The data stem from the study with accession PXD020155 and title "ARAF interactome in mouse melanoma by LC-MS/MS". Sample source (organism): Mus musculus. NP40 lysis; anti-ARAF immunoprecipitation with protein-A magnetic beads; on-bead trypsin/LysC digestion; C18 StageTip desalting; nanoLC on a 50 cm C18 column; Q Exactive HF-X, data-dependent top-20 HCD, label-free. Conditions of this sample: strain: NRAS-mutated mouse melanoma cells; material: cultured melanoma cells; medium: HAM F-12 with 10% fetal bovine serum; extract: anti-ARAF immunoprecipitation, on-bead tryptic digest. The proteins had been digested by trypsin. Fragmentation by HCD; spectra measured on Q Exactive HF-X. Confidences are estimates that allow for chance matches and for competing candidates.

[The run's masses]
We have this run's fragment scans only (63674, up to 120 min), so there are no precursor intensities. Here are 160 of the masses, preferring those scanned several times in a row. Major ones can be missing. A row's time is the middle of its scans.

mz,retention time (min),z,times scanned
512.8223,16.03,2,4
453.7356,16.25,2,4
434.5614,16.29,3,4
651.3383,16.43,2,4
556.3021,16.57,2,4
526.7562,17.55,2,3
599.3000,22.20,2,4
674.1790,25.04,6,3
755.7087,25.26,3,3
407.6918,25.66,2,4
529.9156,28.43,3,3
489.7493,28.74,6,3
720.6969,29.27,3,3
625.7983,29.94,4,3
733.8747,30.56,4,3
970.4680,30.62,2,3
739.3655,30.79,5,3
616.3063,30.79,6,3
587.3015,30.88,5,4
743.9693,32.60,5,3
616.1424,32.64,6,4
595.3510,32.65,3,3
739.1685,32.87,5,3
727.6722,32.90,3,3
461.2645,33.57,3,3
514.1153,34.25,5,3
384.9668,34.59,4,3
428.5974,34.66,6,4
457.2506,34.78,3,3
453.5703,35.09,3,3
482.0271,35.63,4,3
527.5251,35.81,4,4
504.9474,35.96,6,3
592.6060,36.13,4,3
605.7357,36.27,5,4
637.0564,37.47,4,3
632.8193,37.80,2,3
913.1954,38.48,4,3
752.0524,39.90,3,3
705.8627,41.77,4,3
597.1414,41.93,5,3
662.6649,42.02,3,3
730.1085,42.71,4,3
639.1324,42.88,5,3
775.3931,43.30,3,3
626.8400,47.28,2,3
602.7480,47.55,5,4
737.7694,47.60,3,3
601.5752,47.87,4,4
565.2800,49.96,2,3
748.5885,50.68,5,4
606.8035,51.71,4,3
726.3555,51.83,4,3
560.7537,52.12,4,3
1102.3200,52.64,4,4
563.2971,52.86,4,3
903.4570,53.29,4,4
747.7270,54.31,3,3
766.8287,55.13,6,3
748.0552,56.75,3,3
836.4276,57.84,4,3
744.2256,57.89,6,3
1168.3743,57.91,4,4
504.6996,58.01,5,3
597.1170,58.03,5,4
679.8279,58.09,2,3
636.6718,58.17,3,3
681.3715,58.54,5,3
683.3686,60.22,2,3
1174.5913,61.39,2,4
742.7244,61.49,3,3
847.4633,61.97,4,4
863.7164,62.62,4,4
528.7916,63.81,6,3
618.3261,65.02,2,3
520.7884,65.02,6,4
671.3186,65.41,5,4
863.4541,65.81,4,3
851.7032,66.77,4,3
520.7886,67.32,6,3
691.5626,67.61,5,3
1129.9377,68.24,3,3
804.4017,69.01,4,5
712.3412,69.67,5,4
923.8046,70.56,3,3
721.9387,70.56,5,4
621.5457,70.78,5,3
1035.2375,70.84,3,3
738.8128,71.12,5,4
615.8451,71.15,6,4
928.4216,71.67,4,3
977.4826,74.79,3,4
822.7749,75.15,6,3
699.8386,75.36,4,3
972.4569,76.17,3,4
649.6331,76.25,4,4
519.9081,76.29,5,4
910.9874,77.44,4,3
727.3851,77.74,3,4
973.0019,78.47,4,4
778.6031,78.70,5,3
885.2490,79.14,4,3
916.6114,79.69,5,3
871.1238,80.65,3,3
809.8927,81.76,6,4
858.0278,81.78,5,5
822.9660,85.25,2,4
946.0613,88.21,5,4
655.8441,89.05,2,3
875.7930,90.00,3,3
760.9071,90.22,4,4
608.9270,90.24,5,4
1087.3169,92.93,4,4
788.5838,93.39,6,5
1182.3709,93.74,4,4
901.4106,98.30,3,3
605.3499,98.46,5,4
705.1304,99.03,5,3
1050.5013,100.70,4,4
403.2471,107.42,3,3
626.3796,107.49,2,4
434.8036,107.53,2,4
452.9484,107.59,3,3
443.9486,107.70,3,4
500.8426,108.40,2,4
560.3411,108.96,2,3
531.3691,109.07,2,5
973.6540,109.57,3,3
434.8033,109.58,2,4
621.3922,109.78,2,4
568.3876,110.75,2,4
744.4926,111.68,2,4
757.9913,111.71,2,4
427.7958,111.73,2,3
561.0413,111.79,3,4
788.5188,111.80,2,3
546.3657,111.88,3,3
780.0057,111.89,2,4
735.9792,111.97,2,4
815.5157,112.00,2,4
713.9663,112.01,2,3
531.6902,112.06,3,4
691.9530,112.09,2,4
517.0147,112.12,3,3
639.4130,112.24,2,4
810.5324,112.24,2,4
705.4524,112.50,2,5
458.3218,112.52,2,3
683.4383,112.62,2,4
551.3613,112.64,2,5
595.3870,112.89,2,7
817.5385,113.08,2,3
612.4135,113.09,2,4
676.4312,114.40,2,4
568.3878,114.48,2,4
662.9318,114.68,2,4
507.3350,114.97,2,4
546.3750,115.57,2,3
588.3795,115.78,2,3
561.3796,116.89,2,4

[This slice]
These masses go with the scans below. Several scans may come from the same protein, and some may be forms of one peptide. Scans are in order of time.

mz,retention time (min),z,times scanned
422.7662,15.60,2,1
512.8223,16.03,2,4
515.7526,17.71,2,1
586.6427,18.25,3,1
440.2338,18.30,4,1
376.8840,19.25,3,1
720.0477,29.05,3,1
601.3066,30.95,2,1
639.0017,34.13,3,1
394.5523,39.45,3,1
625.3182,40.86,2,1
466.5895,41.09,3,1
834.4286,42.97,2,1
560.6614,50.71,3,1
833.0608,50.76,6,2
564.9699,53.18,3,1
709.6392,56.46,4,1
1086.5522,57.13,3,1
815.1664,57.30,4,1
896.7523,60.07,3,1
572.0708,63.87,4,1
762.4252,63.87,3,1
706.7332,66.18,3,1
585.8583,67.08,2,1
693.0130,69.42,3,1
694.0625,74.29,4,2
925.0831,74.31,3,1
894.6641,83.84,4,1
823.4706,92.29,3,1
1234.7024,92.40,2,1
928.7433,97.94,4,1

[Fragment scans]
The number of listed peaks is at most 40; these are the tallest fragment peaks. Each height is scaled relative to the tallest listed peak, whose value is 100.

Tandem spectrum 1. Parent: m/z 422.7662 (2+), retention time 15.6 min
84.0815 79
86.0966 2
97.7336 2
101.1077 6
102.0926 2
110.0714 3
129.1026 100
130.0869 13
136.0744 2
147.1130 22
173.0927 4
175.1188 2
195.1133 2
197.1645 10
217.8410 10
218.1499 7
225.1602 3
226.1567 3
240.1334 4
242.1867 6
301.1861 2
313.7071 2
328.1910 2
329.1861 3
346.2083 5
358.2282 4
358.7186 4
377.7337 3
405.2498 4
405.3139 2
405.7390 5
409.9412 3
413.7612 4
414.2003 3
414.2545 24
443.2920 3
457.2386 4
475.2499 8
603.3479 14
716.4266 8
Call: KLKEQAK
ID confidence: high, 99%
From: pre-rRNA 2'-O-ribose RNA methyltransferase FTSJ3 (Ftsj3, Q9DBE9)
Labelled peaks: 84.0815 -> immonium K-17; 86.0966 -> immonium L/I; 101.1077 -> a1; 129.1026 -> y1-18; 130.0869 -> y1-17; 147.1130 -> y1; 218.1499 -> y2; 225.1602 -> b2-17; 242.1867 -> b2; 329.1861 -> y3-17; 346.2083 -> y3; 358.7186 -> y6^2+; 413.7612 -> prec-18^2+; 414.2545 -> prec-17^2+; 457.2386 -> y4-18; 475.2499 -> y4; 603.3479 -> y5; 716.4266 -> y6

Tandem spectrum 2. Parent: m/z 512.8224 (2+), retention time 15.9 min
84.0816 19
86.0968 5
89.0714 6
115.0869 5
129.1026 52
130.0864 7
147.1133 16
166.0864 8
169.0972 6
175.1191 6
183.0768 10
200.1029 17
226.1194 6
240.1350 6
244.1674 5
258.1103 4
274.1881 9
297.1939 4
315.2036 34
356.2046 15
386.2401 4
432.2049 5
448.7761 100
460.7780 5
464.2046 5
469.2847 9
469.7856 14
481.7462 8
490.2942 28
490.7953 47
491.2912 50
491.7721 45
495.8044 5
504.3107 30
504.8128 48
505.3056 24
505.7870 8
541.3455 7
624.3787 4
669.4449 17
Call: RALQRVPGK
ID confidence: low, 55%
Alternative assignments: anything else [low, 45%]
From: Ubiquinol-cytochrome c reductase complex assembly factor 5 (Uqcc5, Q8C1Q6), if the peptide is right
Labelled peaks: 84.0816 -> immonium K-17; 86.0968 -> immonium L/I; 129.1026 -> y1-18; 130.0864 -> y1-17; 147.1133 -> y1; 469.2847 -> b4; 504.3107 -> prec-17^2+

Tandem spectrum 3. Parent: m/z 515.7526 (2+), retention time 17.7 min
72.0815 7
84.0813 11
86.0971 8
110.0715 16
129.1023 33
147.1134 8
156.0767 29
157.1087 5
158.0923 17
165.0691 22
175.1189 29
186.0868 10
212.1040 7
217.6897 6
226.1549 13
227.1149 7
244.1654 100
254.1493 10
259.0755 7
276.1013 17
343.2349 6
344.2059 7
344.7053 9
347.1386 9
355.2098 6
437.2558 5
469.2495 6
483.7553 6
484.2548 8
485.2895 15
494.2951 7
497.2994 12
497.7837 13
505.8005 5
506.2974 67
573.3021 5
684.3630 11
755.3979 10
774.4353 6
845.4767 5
Call: M(ox)QASIEKAH
ID confidence: high, 99%
From: a variant or close relative of Nucleophosmin (Npm1, Q61937)
Labelled peaks: 84.0813 -> immonium K-17; 86.0971 -> immonium L/I; 110.0715 -> immonium H; 156.0767 -> y1; 212.1040 -> b2-64; 227.1149 -> y2; 259.0755 -> b2-17; 276.1013 -> b2; 347.1386 -> b3; 355.2098 -> y3; 483.7553 -> prec-64^2+; 484.2548 -> y4; 684.3630 -> y6; 755.3979 -> y7

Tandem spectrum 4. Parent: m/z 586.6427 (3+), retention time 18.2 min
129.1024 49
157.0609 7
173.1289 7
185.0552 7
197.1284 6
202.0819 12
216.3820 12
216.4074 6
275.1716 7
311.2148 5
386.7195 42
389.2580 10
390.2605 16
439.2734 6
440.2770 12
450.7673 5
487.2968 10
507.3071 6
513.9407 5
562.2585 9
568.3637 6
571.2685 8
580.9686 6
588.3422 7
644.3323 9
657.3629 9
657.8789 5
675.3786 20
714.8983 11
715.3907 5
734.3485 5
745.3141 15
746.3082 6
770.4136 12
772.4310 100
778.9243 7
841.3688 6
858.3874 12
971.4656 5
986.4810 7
Call: SNQN(deam)GKDLKPSTPRSK
ID confidence: medium, 75%
Alternative assignments: anything else [very low, 25%]
From: Nucleophosmin (Npm1, Q61937), if the peptide is right
Labelled peaks: 129.1024 -> y1-18; 185.0552 -> b2-17; 202.0819 -> b2; 386.7195 -> y7^2+; 450.7673 -> y8^2+; 487.2968 -> y4; 507.3071 -> y9^2+; 580.9686 -> prec-17^3+; 588.3422 -> y5; 657.3629 -> y6-18; 675.3786 -> y6; 714.8983 -> y13^2+; 745.3141 -> b7; 770.4136 -> y14-17^2+; 772.4310 -> y7; 778.9243 -> y14^2+; 841.3688 -> b8-17; 858.3874 -> b8; 986.4810 -> b9

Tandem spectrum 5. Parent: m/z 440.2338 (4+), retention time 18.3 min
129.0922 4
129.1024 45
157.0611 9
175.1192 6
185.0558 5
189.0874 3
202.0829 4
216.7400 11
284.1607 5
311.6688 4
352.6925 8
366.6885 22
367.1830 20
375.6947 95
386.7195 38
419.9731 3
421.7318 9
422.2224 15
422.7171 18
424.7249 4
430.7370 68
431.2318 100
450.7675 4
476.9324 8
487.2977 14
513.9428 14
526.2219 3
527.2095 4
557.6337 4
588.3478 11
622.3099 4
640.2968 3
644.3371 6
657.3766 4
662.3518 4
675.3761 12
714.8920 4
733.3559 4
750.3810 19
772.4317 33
Call: SNQN(deam)GKDLKPSTPRSK
ID confidence: fairly high, 90%
From: Nucleophosmin (Npm1, Q61937)
Labelled peaks: 129.1024 -> y1-18; 185.0558 -> b2-17; 202.0829 -> b2; 386.7195 -> y7^2+; 450.7675 -> y8^2+; 476.9324 -> y13^3+; 487.2977 -> y4; 557.6337 -> y15^3+; 588.3478 -> y5; 657.3766 -> y12^2+; 675.3761 -> y6; 714.8920 -> y13^2+; 772.4317 -> y7

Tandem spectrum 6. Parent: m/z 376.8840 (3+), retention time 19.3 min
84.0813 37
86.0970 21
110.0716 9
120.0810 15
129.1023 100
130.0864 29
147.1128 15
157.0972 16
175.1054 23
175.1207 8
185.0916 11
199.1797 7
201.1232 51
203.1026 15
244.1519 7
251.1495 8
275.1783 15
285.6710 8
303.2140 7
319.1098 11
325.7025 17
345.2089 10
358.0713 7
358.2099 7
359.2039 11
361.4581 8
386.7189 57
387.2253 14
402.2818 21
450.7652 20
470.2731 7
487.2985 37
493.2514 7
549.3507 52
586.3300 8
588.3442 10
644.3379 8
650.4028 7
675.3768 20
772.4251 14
Against scan 5, the neutral mass is about 629.28 Da lighter. Recurring here: scan 5's y4, y5, y6, y7, y7^2+ and y8^2+.
Call: DLKPSTPRSK
ID confidence: high, 99%
From: Nucleophosmin (Npm1, Q61937)
Labelled peaks: 84.0813 -> immonium K-17; 86.0970 -> immonium L/I; 129.1023 -> y1-18; 130.0864 -> y1-17; 147.1128 -> y1; 201.1232 -> a2; 244.1519 -> y4^2+; 285.6710 -> y5-18^2+; 386.7189 -> y7^2+; 450.7652 -> y8^2+; 470.2731 -> y4-17; 487.2985 -> y4; 588.3442 -> y5; 675.3768 -> y6; 772.4251 -> y7

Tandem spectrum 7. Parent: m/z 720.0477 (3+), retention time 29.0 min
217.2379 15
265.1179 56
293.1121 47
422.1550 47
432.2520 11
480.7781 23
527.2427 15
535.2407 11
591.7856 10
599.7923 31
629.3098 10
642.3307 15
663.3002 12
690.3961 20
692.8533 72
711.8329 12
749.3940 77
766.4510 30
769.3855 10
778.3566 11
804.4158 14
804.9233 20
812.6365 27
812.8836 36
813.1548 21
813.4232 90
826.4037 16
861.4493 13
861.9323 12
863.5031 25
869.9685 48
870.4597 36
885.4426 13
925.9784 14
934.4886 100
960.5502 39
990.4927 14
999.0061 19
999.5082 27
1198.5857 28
Call: SRQKEQQPTDPPPPPTNLK
ID confidence: low, 60%
Alternative assignments: anything else [low, 40%]
From: pre-rRNA 2'-O-ribose RNA methyltransferase FTSJ3 (Ftsj3, Q9DBE9), if the peptide is right
Labelled peaks: 432.2520 -> y8^2+; 480.7781 -> y9^2+; 599.7923 -> b10^2+; 692.8533 -> y13-17^2+; 766.4510 -> y7; 863.5031 -> y8; 885.4426 -> b7; 960.5502 -> y9; 1198.5857 -> b10

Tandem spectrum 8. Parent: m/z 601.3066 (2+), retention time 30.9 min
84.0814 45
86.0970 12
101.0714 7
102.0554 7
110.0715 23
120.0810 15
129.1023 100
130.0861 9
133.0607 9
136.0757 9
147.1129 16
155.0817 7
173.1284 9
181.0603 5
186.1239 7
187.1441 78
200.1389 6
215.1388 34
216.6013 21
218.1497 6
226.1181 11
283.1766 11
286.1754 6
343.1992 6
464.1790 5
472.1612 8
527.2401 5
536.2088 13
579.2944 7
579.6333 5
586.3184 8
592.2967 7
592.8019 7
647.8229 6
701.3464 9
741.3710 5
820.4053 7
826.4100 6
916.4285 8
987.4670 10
Call: TLASQDDKPLN
ID confidence: high, 99%
From: NF-kappa-B-activating protein (Nkap, Q9D0F4)
Labelled peaks: 84.0814 -> immonium K-17; 86.0970 -> immonium L/I; 101.0714 -> immonium Q; 133.0607 -> y1; 187.1441 -> a2; 215.1388 -> b2; 286.1754 -> b3; 343.1992 -> y3; 586.3184 -> y5; 592.2967 -> prec-18^2+; 592.8019 -> prec-18^2+ isotope; 701.3464 -> y6; 916.4285 -> y8; 987.4670 -> y9

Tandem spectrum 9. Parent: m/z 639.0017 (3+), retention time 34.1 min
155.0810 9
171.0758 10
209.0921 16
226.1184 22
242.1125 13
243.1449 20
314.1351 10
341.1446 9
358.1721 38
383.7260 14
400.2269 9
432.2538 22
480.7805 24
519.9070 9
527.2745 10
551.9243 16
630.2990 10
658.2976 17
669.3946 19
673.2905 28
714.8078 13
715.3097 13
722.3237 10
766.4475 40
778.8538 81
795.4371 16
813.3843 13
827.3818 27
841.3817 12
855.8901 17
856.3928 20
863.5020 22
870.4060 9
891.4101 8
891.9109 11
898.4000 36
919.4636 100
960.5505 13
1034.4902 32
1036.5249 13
Call: QKEQQPTDPPPPPTNLK
ID confidence: fairly high, 90%
From: pre-rRNA 2'-O-ribose RNA methyltransferase FTSJ3 (Ftsj3, Q9DBE9)
Labelled peaks: 314.1351 -> int PTD; 383.7260 -> y7^2+; 432.2538 -> y8^2+; 480.7805 -> y9^2+; 669.3946 -> y6; 766.4475 -> y7; 863.5020 -> y8; 960.5505 -> y9; 1034.4902 -> b9-18

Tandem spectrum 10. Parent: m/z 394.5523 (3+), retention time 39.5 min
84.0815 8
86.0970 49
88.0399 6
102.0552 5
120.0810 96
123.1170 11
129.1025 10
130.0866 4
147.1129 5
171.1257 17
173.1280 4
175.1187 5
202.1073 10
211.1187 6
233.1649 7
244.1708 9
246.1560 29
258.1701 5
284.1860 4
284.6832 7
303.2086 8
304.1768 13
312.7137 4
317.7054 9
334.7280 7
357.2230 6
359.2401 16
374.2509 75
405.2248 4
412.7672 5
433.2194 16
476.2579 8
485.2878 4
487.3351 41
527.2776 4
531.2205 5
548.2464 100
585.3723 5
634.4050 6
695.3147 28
Call: KAHNEDLAKR
ID confidence: medium, 70%
Alternative assignments: anything else [very low, 30%]
From: Zinc finger and BTB domain-containing protein 3 (Zbtb3, Q91X45), if the peptide is right
Labelled peaks: 84.0815 -> immonium K-17; 86.0970 -> immonium L/I; 88.0399 -> immonium D; 102.0552 -> immonium E; 175.1187 -> y1; 244.1708 -> y4^2+; 357.2230 -> y3-17; 374.2509 -> y3; 487.3351 -> y4; 527.2776 -> y9^2+; 695.3147 -> b6

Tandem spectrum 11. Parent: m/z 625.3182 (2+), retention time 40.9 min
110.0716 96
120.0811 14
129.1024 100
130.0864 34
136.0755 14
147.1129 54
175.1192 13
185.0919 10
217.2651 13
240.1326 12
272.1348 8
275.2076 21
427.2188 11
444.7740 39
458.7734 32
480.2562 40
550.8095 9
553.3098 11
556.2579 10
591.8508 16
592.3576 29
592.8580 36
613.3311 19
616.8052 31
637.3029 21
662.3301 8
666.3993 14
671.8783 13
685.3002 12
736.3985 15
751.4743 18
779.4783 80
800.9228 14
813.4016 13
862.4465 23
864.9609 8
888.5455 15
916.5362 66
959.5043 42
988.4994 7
Call: RDLIDNSFNR
ID confidence: fairly high, 90%
From: pre-rRNA 2'-O-ribose RNA methyltransferase FTSJ3 (Ftsj3, Q9DBE9)
Labelled peaks: 120.0811 -> immonium F; 175.1192 -> y1; 272.1348 -> b2; 613.3311 -> b5; 616.8052 -> prec-17^2+; 637.3029 -> y5

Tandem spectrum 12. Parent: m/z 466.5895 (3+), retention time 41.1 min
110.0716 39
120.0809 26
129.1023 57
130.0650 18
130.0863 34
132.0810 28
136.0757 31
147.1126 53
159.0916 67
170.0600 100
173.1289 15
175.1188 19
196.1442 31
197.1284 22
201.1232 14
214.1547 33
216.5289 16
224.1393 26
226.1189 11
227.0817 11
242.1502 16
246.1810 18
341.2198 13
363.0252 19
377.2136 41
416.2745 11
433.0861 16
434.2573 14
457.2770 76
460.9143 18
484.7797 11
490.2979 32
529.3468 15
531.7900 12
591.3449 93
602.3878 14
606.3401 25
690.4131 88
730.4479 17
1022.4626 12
Call: WGSVTHQSVGLVK
ID confidence: high, 99%
From: E3 ubiquitin-protein ligase HERC2 (Herc2, Q4U2R1)
Labelled peaks: 110.0716 -> immonium H; 129.1023 -> y1-18; 130.0863 -> y1-17; 147.1126 -> y1; 159.0916 -> immonium W; 246.1810 -> y2; 434.2573 -> y8^2+; 460.9143 -> prec-17^3+; 484.7797 -> y9^2+; 602.3878 -> y6; 606.3401 -> y12^2+; 730.4479 -> y7; 1022.4626 -> b10-17
Probable co-eluting peptide: QLVTITTR [z=2] - 175.1188 -> y1; 242.1502 -> b2; 341.2198 -> b3; 377.2136 -> y3; 490.2979 -> y4; 591.3449 -> y5; 690.4131 -> y6

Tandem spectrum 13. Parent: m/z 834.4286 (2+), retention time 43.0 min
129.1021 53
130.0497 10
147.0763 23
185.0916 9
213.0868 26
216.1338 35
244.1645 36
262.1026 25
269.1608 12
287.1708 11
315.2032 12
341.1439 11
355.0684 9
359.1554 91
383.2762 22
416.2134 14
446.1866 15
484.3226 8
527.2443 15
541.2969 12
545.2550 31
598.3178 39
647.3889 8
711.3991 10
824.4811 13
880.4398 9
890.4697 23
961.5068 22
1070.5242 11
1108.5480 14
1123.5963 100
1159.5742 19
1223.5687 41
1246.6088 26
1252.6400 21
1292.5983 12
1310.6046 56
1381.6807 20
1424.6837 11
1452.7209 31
Call: SKAEEPSDLIGPEAPK
ID confidence: high, 99%
From: NF-kappa-B-activating protein (Nkap, Q9D0F4)
Labelled peaks: 129.1021 -> y1-18; 185.0916 -> int PS; 216.1338 -> b2; 244.1645 -> y2; 269.1608 -> b3-18; 287.1708 -> b3; 315.2032 -> y3; 416.2134 -> b4; 527.2443 -> b5-18; 541.2969 -> y5; 545.2550 -> b5; 598.3178 -> y6; 711.3991 -> y7; 824.4811 -> y8; 1070.5242 -> b10; 1123.5963 -> y11; 1252.6400 -> y12; 1381.6807 -> y13; 1424.6837 -> b14; 1452.7209 -> y14
Probable co-eluting peptide: RIITYNEAM(ox)DSPDQ [z=2] - 147.0763 -> y1; 262.1026 -> y2; 359.1554 -> y3; 383.2762 -> b3; 446.1866 -> y4; 484.3226 -> b4; 647.3889 -> b5; 890.4697 -> b7; 961.5068 -> b8; 1108.5480 -> b9; 1223.5687 -> b10; 1310.6046 -> b11

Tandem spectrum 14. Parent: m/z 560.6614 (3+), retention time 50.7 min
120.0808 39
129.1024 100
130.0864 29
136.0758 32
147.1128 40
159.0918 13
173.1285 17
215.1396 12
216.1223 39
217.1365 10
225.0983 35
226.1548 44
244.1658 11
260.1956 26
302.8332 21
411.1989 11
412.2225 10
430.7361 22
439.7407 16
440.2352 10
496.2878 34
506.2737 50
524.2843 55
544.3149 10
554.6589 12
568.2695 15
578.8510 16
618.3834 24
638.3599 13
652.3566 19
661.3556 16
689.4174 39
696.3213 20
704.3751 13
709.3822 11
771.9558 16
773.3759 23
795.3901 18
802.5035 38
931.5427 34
Call: HSVSLPKELASATVIK
ID confidence: high, 99%
From: MICOS complex subunit Mic27 (Apool, Q78IK4)
Labelled peaks: 129.1024 -> y1-18; 130.0864 -> y1-17; 147.1128 -> y1; 225.0983 -> b2; 226.1548 -> int PK; 260.1956 -> y2; 411.1989 -> b4; 430.7361 -> b8-18^2+; 439.7407 -> b8^2+; 496.2878 -> b9^2+; 506.2737 -> b5-18; 524.2843 -> b5; 554.6589 -> prec-18^3+; 578.8510 -> y11^2+; 618.3834 -> y6; 652.3566 -> b13-18^2+; 661.3556 -> b13^2+; 689.4174 -> y7; 771.9558 -> y15^2+; 802.5035 -> y8; 931.5427 -> y9

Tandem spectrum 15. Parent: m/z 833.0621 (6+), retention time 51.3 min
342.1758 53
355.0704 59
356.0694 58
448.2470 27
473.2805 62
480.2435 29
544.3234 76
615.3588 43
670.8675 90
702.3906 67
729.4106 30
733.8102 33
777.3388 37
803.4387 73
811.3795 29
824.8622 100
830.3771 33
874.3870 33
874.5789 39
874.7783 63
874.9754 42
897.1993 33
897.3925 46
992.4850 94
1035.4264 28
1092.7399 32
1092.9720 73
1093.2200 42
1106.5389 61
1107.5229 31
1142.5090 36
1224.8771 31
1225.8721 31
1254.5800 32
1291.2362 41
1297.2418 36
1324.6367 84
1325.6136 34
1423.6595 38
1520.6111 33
Call: not identified

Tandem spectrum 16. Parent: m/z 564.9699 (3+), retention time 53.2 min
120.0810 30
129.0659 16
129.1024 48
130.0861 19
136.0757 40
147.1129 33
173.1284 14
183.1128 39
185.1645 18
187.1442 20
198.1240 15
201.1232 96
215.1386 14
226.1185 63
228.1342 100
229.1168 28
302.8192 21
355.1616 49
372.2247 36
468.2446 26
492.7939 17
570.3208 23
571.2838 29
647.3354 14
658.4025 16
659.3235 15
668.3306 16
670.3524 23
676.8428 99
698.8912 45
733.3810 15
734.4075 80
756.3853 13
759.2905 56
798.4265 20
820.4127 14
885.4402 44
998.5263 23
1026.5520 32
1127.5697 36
Call: GAVLPQEISQVTEGHK
ID confidence: high, 99%
From: 5'-3' exoribonuclease 1 (Xrn1, P97789)
Labelled peaks: 129.0659 -> b2; 129.1024 -> y1-18; 130.0861 -> y1-17; 147.1129 -> y1; 228.1342 -> b3; 355.1616 -> int PQE; 468.2446 -> int LPQE; 571.2838 -> y5; 668.3306 -> y12-17^2+; 670.3524 -> y6; 676.8428 -> y12^2+; 733.3810 -> y13^2+; 885.4402 -> y8; 998.5263 -> y9; 1127.5697 -> y10

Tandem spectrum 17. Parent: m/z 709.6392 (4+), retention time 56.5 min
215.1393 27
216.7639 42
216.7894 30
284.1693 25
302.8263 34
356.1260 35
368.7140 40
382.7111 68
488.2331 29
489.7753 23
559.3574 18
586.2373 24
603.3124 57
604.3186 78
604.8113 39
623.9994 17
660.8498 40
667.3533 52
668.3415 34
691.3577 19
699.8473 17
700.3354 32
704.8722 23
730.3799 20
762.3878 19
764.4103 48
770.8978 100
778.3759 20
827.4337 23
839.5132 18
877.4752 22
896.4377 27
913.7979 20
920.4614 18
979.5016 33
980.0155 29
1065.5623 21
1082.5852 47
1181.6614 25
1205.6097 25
Call: NLRVGSHITGGDIYGIVNENSLIKHK with an M+1 precursor
ID confidence: fairly high, 90%
From: V-type proton ATPase catalytic subunit A (Atp6v1a, P50516)
Labelled peaks: 215.1393 -> int IT; 284.1693 -> y2; 382.7111 -> b7^2+; 489.7753 -> b9^2+; 604.3186 -> b12^2+; 660.8498 -> b13^2+; 704.8722 -> prec-18^4+; 762.3878 -> b15-17^2+; 764.4103 -> b7; 770.8978 -> b15^2+; 827.4337 -> b16^2+; 839.5132 -> y7; 920.4614 -> y17-17^2+; 979.5016 -> y18^2+; 1065.5623 -> y9-17; 1082.5852 -> y9; 1181.6614 -> y10

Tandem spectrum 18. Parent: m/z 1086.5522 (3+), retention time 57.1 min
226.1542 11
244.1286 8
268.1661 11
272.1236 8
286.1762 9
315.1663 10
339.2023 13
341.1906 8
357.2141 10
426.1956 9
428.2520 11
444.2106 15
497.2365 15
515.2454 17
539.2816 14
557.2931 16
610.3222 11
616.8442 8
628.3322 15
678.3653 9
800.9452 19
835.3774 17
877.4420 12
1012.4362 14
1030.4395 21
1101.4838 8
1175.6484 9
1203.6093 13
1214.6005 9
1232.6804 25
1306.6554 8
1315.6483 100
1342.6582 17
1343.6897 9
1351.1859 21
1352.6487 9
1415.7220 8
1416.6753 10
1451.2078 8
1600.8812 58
Call: AITAAEAPGAGSGSGGSESVPTGIGPVSTLHSLHGK
ID confidence: fairly high, 90%
From: tRNA (34-2'-O)-methyltransferase regulator WDR6 (Wdr6, Q99ME2)
Labelled peaks: 244.1286 -> int TAA; 268.1661 -> b3-18; 272.1236 -> int AAE; 286.1762 -> b3; 339.2023 -> b4-18; 341.1906 -> y3; 357.2141 -> b4; 428.2520 -> b5; 539.2816 -> b6-18; 557.2931 -> b6; 610.3222 -> b7-18; 616.8442 -> y12^2+; 628.3322 -> b7; 678.3653 -> y6; 800.9452 -> y16^2+; 1175.6484 -> y11; 1232.6804 -> y12; 1306.6554 -> y29-18^2+; 1315.6483 -> y29^2+; 1342.6582 -> y30-17^2+; 1351.1859 -> y30^2+; 1415.7220 -> y31^2+; 1451.2078 -> y32^2+; 1600.8812 -> y16

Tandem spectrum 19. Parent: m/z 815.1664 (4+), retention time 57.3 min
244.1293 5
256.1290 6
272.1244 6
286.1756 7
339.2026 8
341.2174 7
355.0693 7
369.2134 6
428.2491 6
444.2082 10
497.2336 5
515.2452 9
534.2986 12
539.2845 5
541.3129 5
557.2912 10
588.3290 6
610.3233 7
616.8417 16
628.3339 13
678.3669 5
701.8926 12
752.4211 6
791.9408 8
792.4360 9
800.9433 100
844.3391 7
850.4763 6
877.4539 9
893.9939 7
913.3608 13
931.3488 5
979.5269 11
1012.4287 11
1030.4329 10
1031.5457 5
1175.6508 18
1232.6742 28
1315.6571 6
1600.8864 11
The same neutral mass as scan 18, in a different charge state and at about the same time. Recurring here: scan 18's b7, y6, y11, y12, y12^2+, y16, y16^2+ and y29^2+.
Call: AITAAEAPGAGSGSGGSESVPTGIGPVSTLHSLHGK
ID confidence: fairly high, 90%
From: tRNA (34-2'-O)-methyltransferase regulator WDR6 (Wdr6, Q99ME2)
Labelled peaks: 244.1293 -> int TAA; 256.1290 -> int PTG; 272.1244 -> int AAE; 286.1756 -> b3; 339.2026 -> b4-18; 369.2134 -> int PTGI; 428.2491 -> b5; 534.2986 -> y16^3+; 539.2845 -> b6-18; 541.3129 -> y5; 557.2912 -> b6; 588.3290 -> y11^2+; 610.3233 -> b7-18; 616.8417 -> y12^2+; 628.3339 -> b7; 678.3669 -> y6; 701.8926 -> y14^2+; 752.4211 -> y15^2+; 791.9408 -> y16-18^2+; 792.4360 -> y16-17^2+; 800.9433 -> y16^2+; 850.4763 -> y17^2+; 893.9939 -> y18^2+; 979.5269 -> y9; 1175.6508 -> y11; 1232.6742 -> y12; 1315.6571 -> y29^2+; 1600.8864 -> y16

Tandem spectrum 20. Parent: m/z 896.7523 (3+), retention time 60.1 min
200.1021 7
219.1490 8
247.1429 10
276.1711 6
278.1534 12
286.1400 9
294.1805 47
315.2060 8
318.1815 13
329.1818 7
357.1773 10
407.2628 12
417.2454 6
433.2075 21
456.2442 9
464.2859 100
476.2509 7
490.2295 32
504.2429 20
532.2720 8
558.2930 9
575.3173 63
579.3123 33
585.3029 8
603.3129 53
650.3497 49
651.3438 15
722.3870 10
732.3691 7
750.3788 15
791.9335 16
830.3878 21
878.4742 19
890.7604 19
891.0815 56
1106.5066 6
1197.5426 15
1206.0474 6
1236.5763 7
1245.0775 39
Call: QAPEEEEEREEEQLNRTLAEMK
ID confidence: low, 60%
Alternative assignments: anything else [low, 40%]
From: pre-rRNA 2'-O-ribose RNA methyltransferase FTSJ3 (Ftsj3, Q9DBE9), if the peptide is right
Labelled peaks: 200.1021 -> b2; 278.1534 -> y2; 830.3878 -> y20^3+; 890.7604 -> prec-18^3+; 891.0815 -> prec-17^3+; 1197.5426 -> b20-17^2+; 1206.0474 -> b20^2+; 1236.5763 -> y20-17^2+; 1245.0775 -> y20^2+

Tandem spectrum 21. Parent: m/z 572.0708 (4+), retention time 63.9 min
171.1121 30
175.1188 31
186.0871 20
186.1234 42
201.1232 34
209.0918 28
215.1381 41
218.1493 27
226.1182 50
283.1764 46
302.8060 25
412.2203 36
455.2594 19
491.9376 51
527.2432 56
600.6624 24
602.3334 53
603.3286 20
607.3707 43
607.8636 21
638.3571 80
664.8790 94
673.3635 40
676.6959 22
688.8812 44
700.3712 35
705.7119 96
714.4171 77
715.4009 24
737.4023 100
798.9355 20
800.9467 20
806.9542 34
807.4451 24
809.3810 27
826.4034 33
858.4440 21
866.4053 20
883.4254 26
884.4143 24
Call: SAKPAFAGQVDLDLLRSQQLK
ID confidence: fairly high, 90%
From: E3 ubiquitin-protein ligase HERC2 (Herc2, Q4U2R1)
Labelled peaks: 455.2594 -> b5; 602.3334 -> b6; 607.3707 -> y10^2+; 664.8790 -> y11^2+; 673.3635 -> b7; 714.4171 -> y12^2+; 806.9542 -> y14^2+; 858.4440 -> b9

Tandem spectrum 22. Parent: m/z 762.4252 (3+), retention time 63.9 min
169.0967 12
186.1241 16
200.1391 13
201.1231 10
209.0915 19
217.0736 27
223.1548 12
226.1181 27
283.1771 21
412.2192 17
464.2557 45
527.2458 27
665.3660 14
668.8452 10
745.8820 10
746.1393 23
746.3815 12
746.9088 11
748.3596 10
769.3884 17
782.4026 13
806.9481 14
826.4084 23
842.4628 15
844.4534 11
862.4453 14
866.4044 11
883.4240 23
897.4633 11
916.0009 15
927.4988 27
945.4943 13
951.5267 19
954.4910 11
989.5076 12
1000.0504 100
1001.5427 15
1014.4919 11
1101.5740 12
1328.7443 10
Call: SAKPAFAGQVDLDLLRSQQLK
ID confidence: fairly high, 90%
From: E3 ubiquitin-protein ligase HERC2 (Herc2, Q4U2R1)
Labelled peaks: 806.9481 -> y14^2+; 842.4628 -> y15^2+; 916.0009 -> y16^2+; 951.5267 -> y17^2+; 1000.0504 -> y18^2+; 1328.7443 -> y11

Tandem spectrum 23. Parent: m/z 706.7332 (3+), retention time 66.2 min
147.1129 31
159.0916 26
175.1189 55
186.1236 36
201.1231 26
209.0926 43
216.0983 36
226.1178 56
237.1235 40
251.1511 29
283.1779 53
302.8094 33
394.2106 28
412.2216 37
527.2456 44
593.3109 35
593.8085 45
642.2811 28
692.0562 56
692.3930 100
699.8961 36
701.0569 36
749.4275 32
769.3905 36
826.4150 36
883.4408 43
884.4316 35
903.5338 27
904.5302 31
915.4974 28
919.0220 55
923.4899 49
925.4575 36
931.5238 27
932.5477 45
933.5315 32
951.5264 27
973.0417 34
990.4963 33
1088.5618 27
Call: TYTVRVPTIFPLRGVNER
ID confidence: low, 60%
Alternative assignments: anything else [low, 40%]
From: THAP domain-containing protein 11 (Thap11, Q9JJD0), if the peptide is right
Labelled peaks: 175.1189 -> y1; 237.1235 -> a2; 699.8961 -> y12^2+; 701.0569 -> prec-17^3+; 749.4275 -> y13^2+; 919.0220 -> y16-17^2+; 923.4899 -> y8-17

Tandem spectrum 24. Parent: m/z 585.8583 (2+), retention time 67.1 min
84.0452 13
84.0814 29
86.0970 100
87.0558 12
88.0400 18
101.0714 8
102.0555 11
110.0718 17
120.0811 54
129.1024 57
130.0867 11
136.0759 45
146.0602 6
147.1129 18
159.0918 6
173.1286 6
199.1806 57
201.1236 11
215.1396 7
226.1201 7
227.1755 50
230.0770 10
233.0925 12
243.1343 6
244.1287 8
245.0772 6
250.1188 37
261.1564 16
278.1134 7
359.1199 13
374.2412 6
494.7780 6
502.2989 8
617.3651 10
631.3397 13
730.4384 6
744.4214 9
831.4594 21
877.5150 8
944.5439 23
Call: ILLSLEGNLAK
ID confidence: high, 99%
From: E3 ubiquitin-protein ligase HERC2 (Herc2, Q4U2R1)
Labelled peaks: 84.0452 -> immonium E-18; 84.0814 -> immonium K-17; 86.0970 -> immonium L/I; 87.0558 -> immonium N; 102.0555 -> immonium E; 129.1024 -> y1-18; 130.0867 -> y1-17; 147.1129 -> y1; 199.1806 -> a2; 201.1236 -> y2-17; 215.1396 -> int LE-28; 227.1755 -> b2; 243.1343 -> int LE; 502.2989 -> y5; 631.3397 -> y6; 744.4214 -> y7; 831.4594 -> y8; 944.5439 -> y9

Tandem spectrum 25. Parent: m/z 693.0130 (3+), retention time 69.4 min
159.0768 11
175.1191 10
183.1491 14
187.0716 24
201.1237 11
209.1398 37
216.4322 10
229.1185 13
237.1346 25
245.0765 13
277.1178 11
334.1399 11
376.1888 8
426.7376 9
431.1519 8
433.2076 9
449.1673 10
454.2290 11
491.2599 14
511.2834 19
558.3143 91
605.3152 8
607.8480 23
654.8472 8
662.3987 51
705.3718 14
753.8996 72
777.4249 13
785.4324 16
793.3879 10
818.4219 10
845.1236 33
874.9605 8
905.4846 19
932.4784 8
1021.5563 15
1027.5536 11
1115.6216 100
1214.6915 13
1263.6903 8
Call: ADEDGFEVVPIQDPVKYR
ID confidence: fairly high, 90%
From: pre-rRNA 2'-O-ribose RNA methyltransferase FTSJ3 (Ftsj3, Q9DBE9)
Labelled peaks: 159.0768 -> a2; 175.1191 -> y1; 187.0716 -> b2; 201.1237 -> int EV-28; 229.1185 -> int EV; 245.0765 -> int DE; 277.1178 -> int FE; 334.1399 -> int GFE; 376.1888 -> int FEV; 433.2076 -> int GFEV; 449.1673 -> int EDGF; 454.2290 -> int PIQD; 558.3143 -> y9^2+; 607.8480 -> y10^2+; 662.3987 -> y5; 777.4249 -> y6; 905.4846 -> y7; 1115.6216 -> y9; 1214.6915 -> y10

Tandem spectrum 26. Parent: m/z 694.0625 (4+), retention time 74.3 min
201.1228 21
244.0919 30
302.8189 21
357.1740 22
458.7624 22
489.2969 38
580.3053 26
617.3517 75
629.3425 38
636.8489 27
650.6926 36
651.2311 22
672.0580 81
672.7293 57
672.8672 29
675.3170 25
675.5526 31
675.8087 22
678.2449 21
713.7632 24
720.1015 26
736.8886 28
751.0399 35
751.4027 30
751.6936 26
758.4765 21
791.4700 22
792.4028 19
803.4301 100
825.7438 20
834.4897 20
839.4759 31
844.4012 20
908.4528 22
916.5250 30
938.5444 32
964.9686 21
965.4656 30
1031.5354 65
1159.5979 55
Call: NC(gsh)FRMTDQEAIQDLWQWRK
ID confidence: medium, 80%
Alternative assignments: anything else [very low, 20%]
From: Nucleophosmin (Npm1, Q61937), if the peptide is right
Labelled peaks: 244.0919 -> int DQ; 458.7624 -> y6^2+; 489.2969 -> y3; 580.3053 -> y8^2+; 617.3517 -> y4; 636.8489 -> y9^2+; 651.2311 -> b8^2+; 736.8886 -> y11^2+; 751.0399 -> y17^3+; 792.4028 -> y12-17^2+; 803.4301 -> y5; 916.5250 -> y6; 965.4656 -> y15-18^2+; 1031.5354 -> y7; 1159.5979 -> y8

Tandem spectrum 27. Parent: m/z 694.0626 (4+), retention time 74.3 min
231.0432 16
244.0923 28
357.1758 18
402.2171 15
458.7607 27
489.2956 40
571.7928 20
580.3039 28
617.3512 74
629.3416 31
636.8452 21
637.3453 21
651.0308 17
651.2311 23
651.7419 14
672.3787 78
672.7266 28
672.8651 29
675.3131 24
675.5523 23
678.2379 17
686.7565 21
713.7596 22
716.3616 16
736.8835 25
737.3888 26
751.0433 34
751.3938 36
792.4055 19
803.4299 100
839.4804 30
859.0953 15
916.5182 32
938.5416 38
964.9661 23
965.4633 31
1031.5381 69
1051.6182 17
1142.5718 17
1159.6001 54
Call: NC(gsh)FRMTDQEAIQDLWQWRK
ID confidence: medium, 80%
Alternative assignments: anything else [very low, 20%]
From: Nucleophosmin (Npm1, Q61937), if the peptide is right
Labelled peaks: 244.0923 -> int DQ; 357.1758 -> int IQD; 402.2171 -> y5^2+; 458.7607 -> y6^2+; 489.2956 -> y3; 571.7928 -> y8-17^2+; 580.3039 -> y8^2+; 617.3512 -> y4; 636.8452 -> y9^2+; 637.3453 -> y9^2+ isotope; 651.2311 -> b8^2+; 736.8835 -> y11^2+; 737.3888 -> y11^2+ isotope; 751.0433 -> y17^3+; 792.4055 -> y12-17^2+; 803.4299 -> y5; 916.5182 -> y6; 965.4633 -> y15-18^2+; 1031.5381 -> y7; 1142.5718 -> y8-17; 1159.6001 -> y8

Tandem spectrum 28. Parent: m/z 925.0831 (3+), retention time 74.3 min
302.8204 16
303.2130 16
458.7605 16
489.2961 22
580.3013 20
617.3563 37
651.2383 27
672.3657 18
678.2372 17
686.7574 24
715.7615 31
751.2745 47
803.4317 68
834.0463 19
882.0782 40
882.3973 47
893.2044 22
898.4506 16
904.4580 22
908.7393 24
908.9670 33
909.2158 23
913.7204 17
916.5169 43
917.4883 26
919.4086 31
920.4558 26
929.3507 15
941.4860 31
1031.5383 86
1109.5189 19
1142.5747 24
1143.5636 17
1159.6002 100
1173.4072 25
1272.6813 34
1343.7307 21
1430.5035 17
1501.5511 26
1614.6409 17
Call: NC(gsh)FRMTDQEAIQDLWQWRK
ID confidence: medium, 80%
Alternative assignments: anything else [very low, 20%]
From: Nucleophosmin (Npm1, Q61937), if the peptide is right
Labelled peaks: 303.2130 -> y2; 458.7605 -> y6^2+; 489.2961 -> y3; 580.3013 -> y8^2+; 617.3563 -> y4; 651.2383 -> b8^2+; 672.3657 -> y10^2+; 715.7615 -> b9^2+; 751.2745 -> b10^2+; 803.4317 -> y5; 908.9670 -> y14^2+; 916.5169 -> y6; 919.4086 -> prec-17^3+; 929.3507 -> b13^2+; 1031.5383 -> y7; 1142.5747 -> y8-17; 1159.6002 -> y8; 1173.4072 -> b7; 1272.6813 -> y9; 1343.7307 -> y10; 1430.5035 -> b9; 1501.5511 -> b10; 1614.6409 -> b11

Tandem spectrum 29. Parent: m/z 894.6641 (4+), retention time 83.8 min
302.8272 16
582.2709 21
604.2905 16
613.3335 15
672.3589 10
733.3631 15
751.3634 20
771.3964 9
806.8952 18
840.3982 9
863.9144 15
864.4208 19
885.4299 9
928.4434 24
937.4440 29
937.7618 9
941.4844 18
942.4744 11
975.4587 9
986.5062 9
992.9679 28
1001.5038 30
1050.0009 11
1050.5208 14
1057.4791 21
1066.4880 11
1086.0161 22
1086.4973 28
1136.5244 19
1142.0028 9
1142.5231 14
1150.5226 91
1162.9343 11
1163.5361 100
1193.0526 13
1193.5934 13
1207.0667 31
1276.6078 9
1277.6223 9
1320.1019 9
Call: RDLIDNSFNRYAFNEEEGELPEWFAQEEK
ID confidence: fairly high, 90%
From: pre-rRNA 2'-O-ribose RNA methyltransferase FTSJ3 (Ftsj3, Q9DBE9)
Labelled peaks: 582.2709 -> y9^2+; 604.2905 -> y5; 613.3335 -> b5; 733.3631 -> b12^2+; 751.3634 -> y6; 806.8952 -> b13^2+; 863.9144 -> b14^2+; 864.4208 -> b14^2+ isotope; 928.4434 -> b15^2+; 937.4440 -> y7; 992.9679 -> b16^2+; 1057.4791 -> b17^2+; 1066.4880 -> y8; 1142.0028 -> b19-17^2+; 1150.5226 -> b19^2+; 1163.5361 -> y9; 1207.0667 -> b20^2+; 1276.6078 -> y10; 1277.6223 -> y10 isotope; 1320.1019 -> b22^2+

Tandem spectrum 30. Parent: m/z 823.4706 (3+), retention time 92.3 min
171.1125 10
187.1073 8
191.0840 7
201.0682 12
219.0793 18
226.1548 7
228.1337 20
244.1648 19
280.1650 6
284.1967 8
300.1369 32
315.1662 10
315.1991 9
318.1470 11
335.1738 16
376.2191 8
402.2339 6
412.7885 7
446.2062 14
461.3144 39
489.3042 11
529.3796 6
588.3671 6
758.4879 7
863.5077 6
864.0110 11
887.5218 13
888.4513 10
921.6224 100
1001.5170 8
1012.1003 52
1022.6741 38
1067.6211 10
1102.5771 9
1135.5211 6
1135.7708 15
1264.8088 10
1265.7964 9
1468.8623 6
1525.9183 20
Call: MSVQPTVSLGGFEITPPVVLRLK
ID confidence: high, 99%
From: Nucleophosmin (Npm1, Q61937)
Labelled peaks: 171.1125 -> int LG; 187.1073 -> int SV; 191.0840 -> a2; 201.0682 -> b2-18; 219.0793 -> b2; 228.1337 -> int VQ; 300.1369 -> b3-18; 315.1662 -> int SVQ; 318.1470 -> b3; 412.7885 -> y7^2+; 446.2062 -> b4; 461.3144 -> y8^2+; 529.3796 -> y4; 863.5077 -> y16^2+; 864.0110 -> y16^2+ isotope; 921.6224 -> y8; 1012.1003 -> y19^2+; 1022.6741 -> y9; 1067.6211 -> y20-17^2+; 1264.8088 -> y11; 1525.9183 -> y14

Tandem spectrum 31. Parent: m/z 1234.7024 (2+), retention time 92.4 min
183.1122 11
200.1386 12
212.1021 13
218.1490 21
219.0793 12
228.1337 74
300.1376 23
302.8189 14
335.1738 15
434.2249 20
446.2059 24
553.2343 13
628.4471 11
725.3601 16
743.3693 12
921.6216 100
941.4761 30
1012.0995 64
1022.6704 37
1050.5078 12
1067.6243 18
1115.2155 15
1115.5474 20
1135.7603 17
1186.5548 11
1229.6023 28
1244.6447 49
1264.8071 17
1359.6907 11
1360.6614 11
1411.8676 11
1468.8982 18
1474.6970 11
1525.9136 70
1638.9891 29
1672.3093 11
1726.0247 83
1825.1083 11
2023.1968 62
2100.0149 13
The same neutral mass as scan 30, in a different charge state and at about the same time. The peaks in common include scan 30's b2, b4, y8, y9, y11, y14 and y19^2+.
Call: MSVQPTVSLGGFEITPPVVLRLK
ID confidence: high, 99%
From: Nucleophosmin (Npm1, Q61937)
Labelled peaks: 200.1386 -> int VQ-28; 219.0793 -> b2; 228.1337 -> int VQ; 300.1376 -> b3-18; 446.2059 -> b4; 628.4471 -> y5; 725.3601 -> b7-18; 743.3693 -> b7; 921.6216 -> y8; 1012.0995 -> y19^2+; 1022.6704 -> y9; 1067.6243 -> y20-17^2+; 1135.7603 -> y10; 1264.8071 -> y11; 1411.8676 -> y12; 1468.8982 -> y13; 1525.9136 -> y14; 1638.9891 -> y15; 1726.0247 -> y16; 1825.1083 -> y17; 2023.1968 -> y19

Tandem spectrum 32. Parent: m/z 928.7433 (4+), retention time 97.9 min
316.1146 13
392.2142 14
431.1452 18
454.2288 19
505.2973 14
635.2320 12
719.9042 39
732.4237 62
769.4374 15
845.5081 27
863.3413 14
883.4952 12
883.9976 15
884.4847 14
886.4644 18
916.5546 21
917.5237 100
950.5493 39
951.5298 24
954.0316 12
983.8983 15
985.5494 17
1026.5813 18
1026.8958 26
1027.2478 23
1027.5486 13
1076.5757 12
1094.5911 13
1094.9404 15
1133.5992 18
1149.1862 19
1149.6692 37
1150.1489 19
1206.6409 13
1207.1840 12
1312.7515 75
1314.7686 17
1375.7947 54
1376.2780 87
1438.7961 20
Call: ADEDGFEVVPIQDPVKYRILDPEGLALGAVIASSK
ID confidence: fairly high, 90%
From: pre-rRNA 2'-O-ribose RNA methyltransferase FTSJ3 (Ftsj3, Q9DBE9)
Labelled peaks: 316.1146 -> b3; 392.2142 -> y4; 431.1452 -> b4; 454.2288 -> int PIQD; 505.2973 -> y5; 635.2320 -> b6; 732.4237 -> y8; 845.5081 -> y9; 863.3413 -> b8; 916.5546 -> y10; 917.5237 -> y26^3+; 950.5493 -> y27^3+; 1026.5813 -> y29^3+; 1094.5911 -> y31^3+; 1149.1862 -> y22^2+; 1312.7515 -> y14; 1375.7947 -> y26^2+

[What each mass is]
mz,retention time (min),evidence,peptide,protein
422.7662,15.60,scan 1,KLKEQAK,Ftsj3
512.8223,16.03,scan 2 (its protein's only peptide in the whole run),RALQRVPGK (uncertain),"Uqcc5, if the peptide is right (rests on one peptide)"
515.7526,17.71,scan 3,M(ox)QASIEKAH,a variant or close relative of Npm1
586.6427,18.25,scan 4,SNQN(deam)GKDLKPSTPRSK (uncertain),"Npm1, if the peptide is right"
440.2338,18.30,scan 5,SNQN(deam)GKDLKPSTPRSK,Npm1
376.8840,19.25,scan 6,DLKPSTPRSK,Npm1
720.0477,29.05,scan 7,SRQKEQQPTDPPPPPTNLK (uncertain),"Ftsj3, if the peptide is right"
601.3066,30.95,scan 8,TLASQDDKPLN,Nkap
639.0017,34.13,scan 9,QKEQQPTDPPPPPTNLK,Ftsj3
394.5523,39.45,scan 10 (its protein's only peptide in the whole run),KAHNEDLAKR (uncertain),"Zbtb3, if the peptide is right (rests on one peptide)"
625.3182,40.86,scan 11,RDLIDNSFNR,Ftsj3
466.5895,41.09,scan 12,WGSVTHQSVGLVK,Herc2
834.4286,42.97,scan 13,SKAEEPSDLIGPEAPK,Nkap
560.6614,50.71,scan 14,HSVSLPKELASATVIK,Apool
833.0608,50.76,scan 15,unknown,-
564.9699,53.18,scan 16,GAVLPQEISQVTEGHK,Xrn1
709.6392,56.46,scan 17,NLRVGSHITGGDIYGIVNENSLIKHK with an M+1 precursor,Atp6v1a
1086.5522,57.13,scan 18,AITAAEAPGAGSGSGGSESVPTGIGPVSTLHSLHGK,Wdr6
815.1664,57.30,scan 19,AITAAEAPGAGSGSGGSESVPTGIGPVSTLHSLHGK,Wdr6
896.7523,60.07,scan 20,QAPEEEEEREEEQLNRTLAEMK (uncertain),"Ftsj3, if the peptide is right"
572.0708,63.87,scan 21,SAKPAFAGQVDLDLLRSQQLK,Herc2
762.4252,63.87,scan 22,SAKPAFAGQVDLDLLRSQQLK,Herc2
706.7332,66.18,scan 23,TYTVRVPTIFPLRGVNER (uncertain),"Thap11, if the peptide is right"
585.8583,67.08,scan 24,ILLSLEGNLAK,Herc2
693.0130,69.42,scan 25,ADEDGFEVVPIQDPVKYR,Ftsj3
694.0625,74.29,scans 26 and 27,NC(gsh)FRMTDQEAIQDLWQWRK (uncertain),"Npm1, if the peptide is right"
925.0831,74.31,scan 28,NC(gsh)FRMTDQEAIQDLWQWRK (uncertain),"Npm1, if the peptide is right"
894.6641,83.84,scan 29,RDLIDNSFNRYAFNEEEGELPEWFAQEEK,Ftsj3
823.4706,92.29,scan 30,MSVQPTVSLGGFEITPPVVLRLK,Npm1
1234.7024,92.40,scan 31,MSVQPTVSLGGFEITPPVVLRLK,Npm1
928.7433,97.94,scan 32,ADEDGFEVVPIQDPVKYRILDPEGLALGAVIASSK,Ftsj3

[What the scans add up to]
- Scans 1, 9, 11, 25, 29 and 32: 6 peptides of pre-rRNA 2'-O-ribose RNA methyltransferase FTSJ3 (Ftsj3, Q9DBE9). These scans cover residues 322-328, 555-571, 635-669 and 673-701 of its 838 residues. Scans 7 and 20 may belong here too.
- Scans 3, 5, 6, 30 and 31: 4 peptides of Nucleophosmin (Npm1, Q61937) or of its close relatives. Scans 4, 26, 27 and 28 may belong here too.
- Scans 8 and 13: 2 peptides of NF-kappa-B-activating protein (Nkap, Q9D0F4). These scans cover residues 282-308 of its 415 residues.
- Scans 12, 21, 22 and 24: 3 peptides of E3 ubiquitin-protein ligase HERC2 (Herc2, Q4U2R1). These scans cover residues 2303-2323, 2659-2671 and 3384-3394 of its 4836 residues.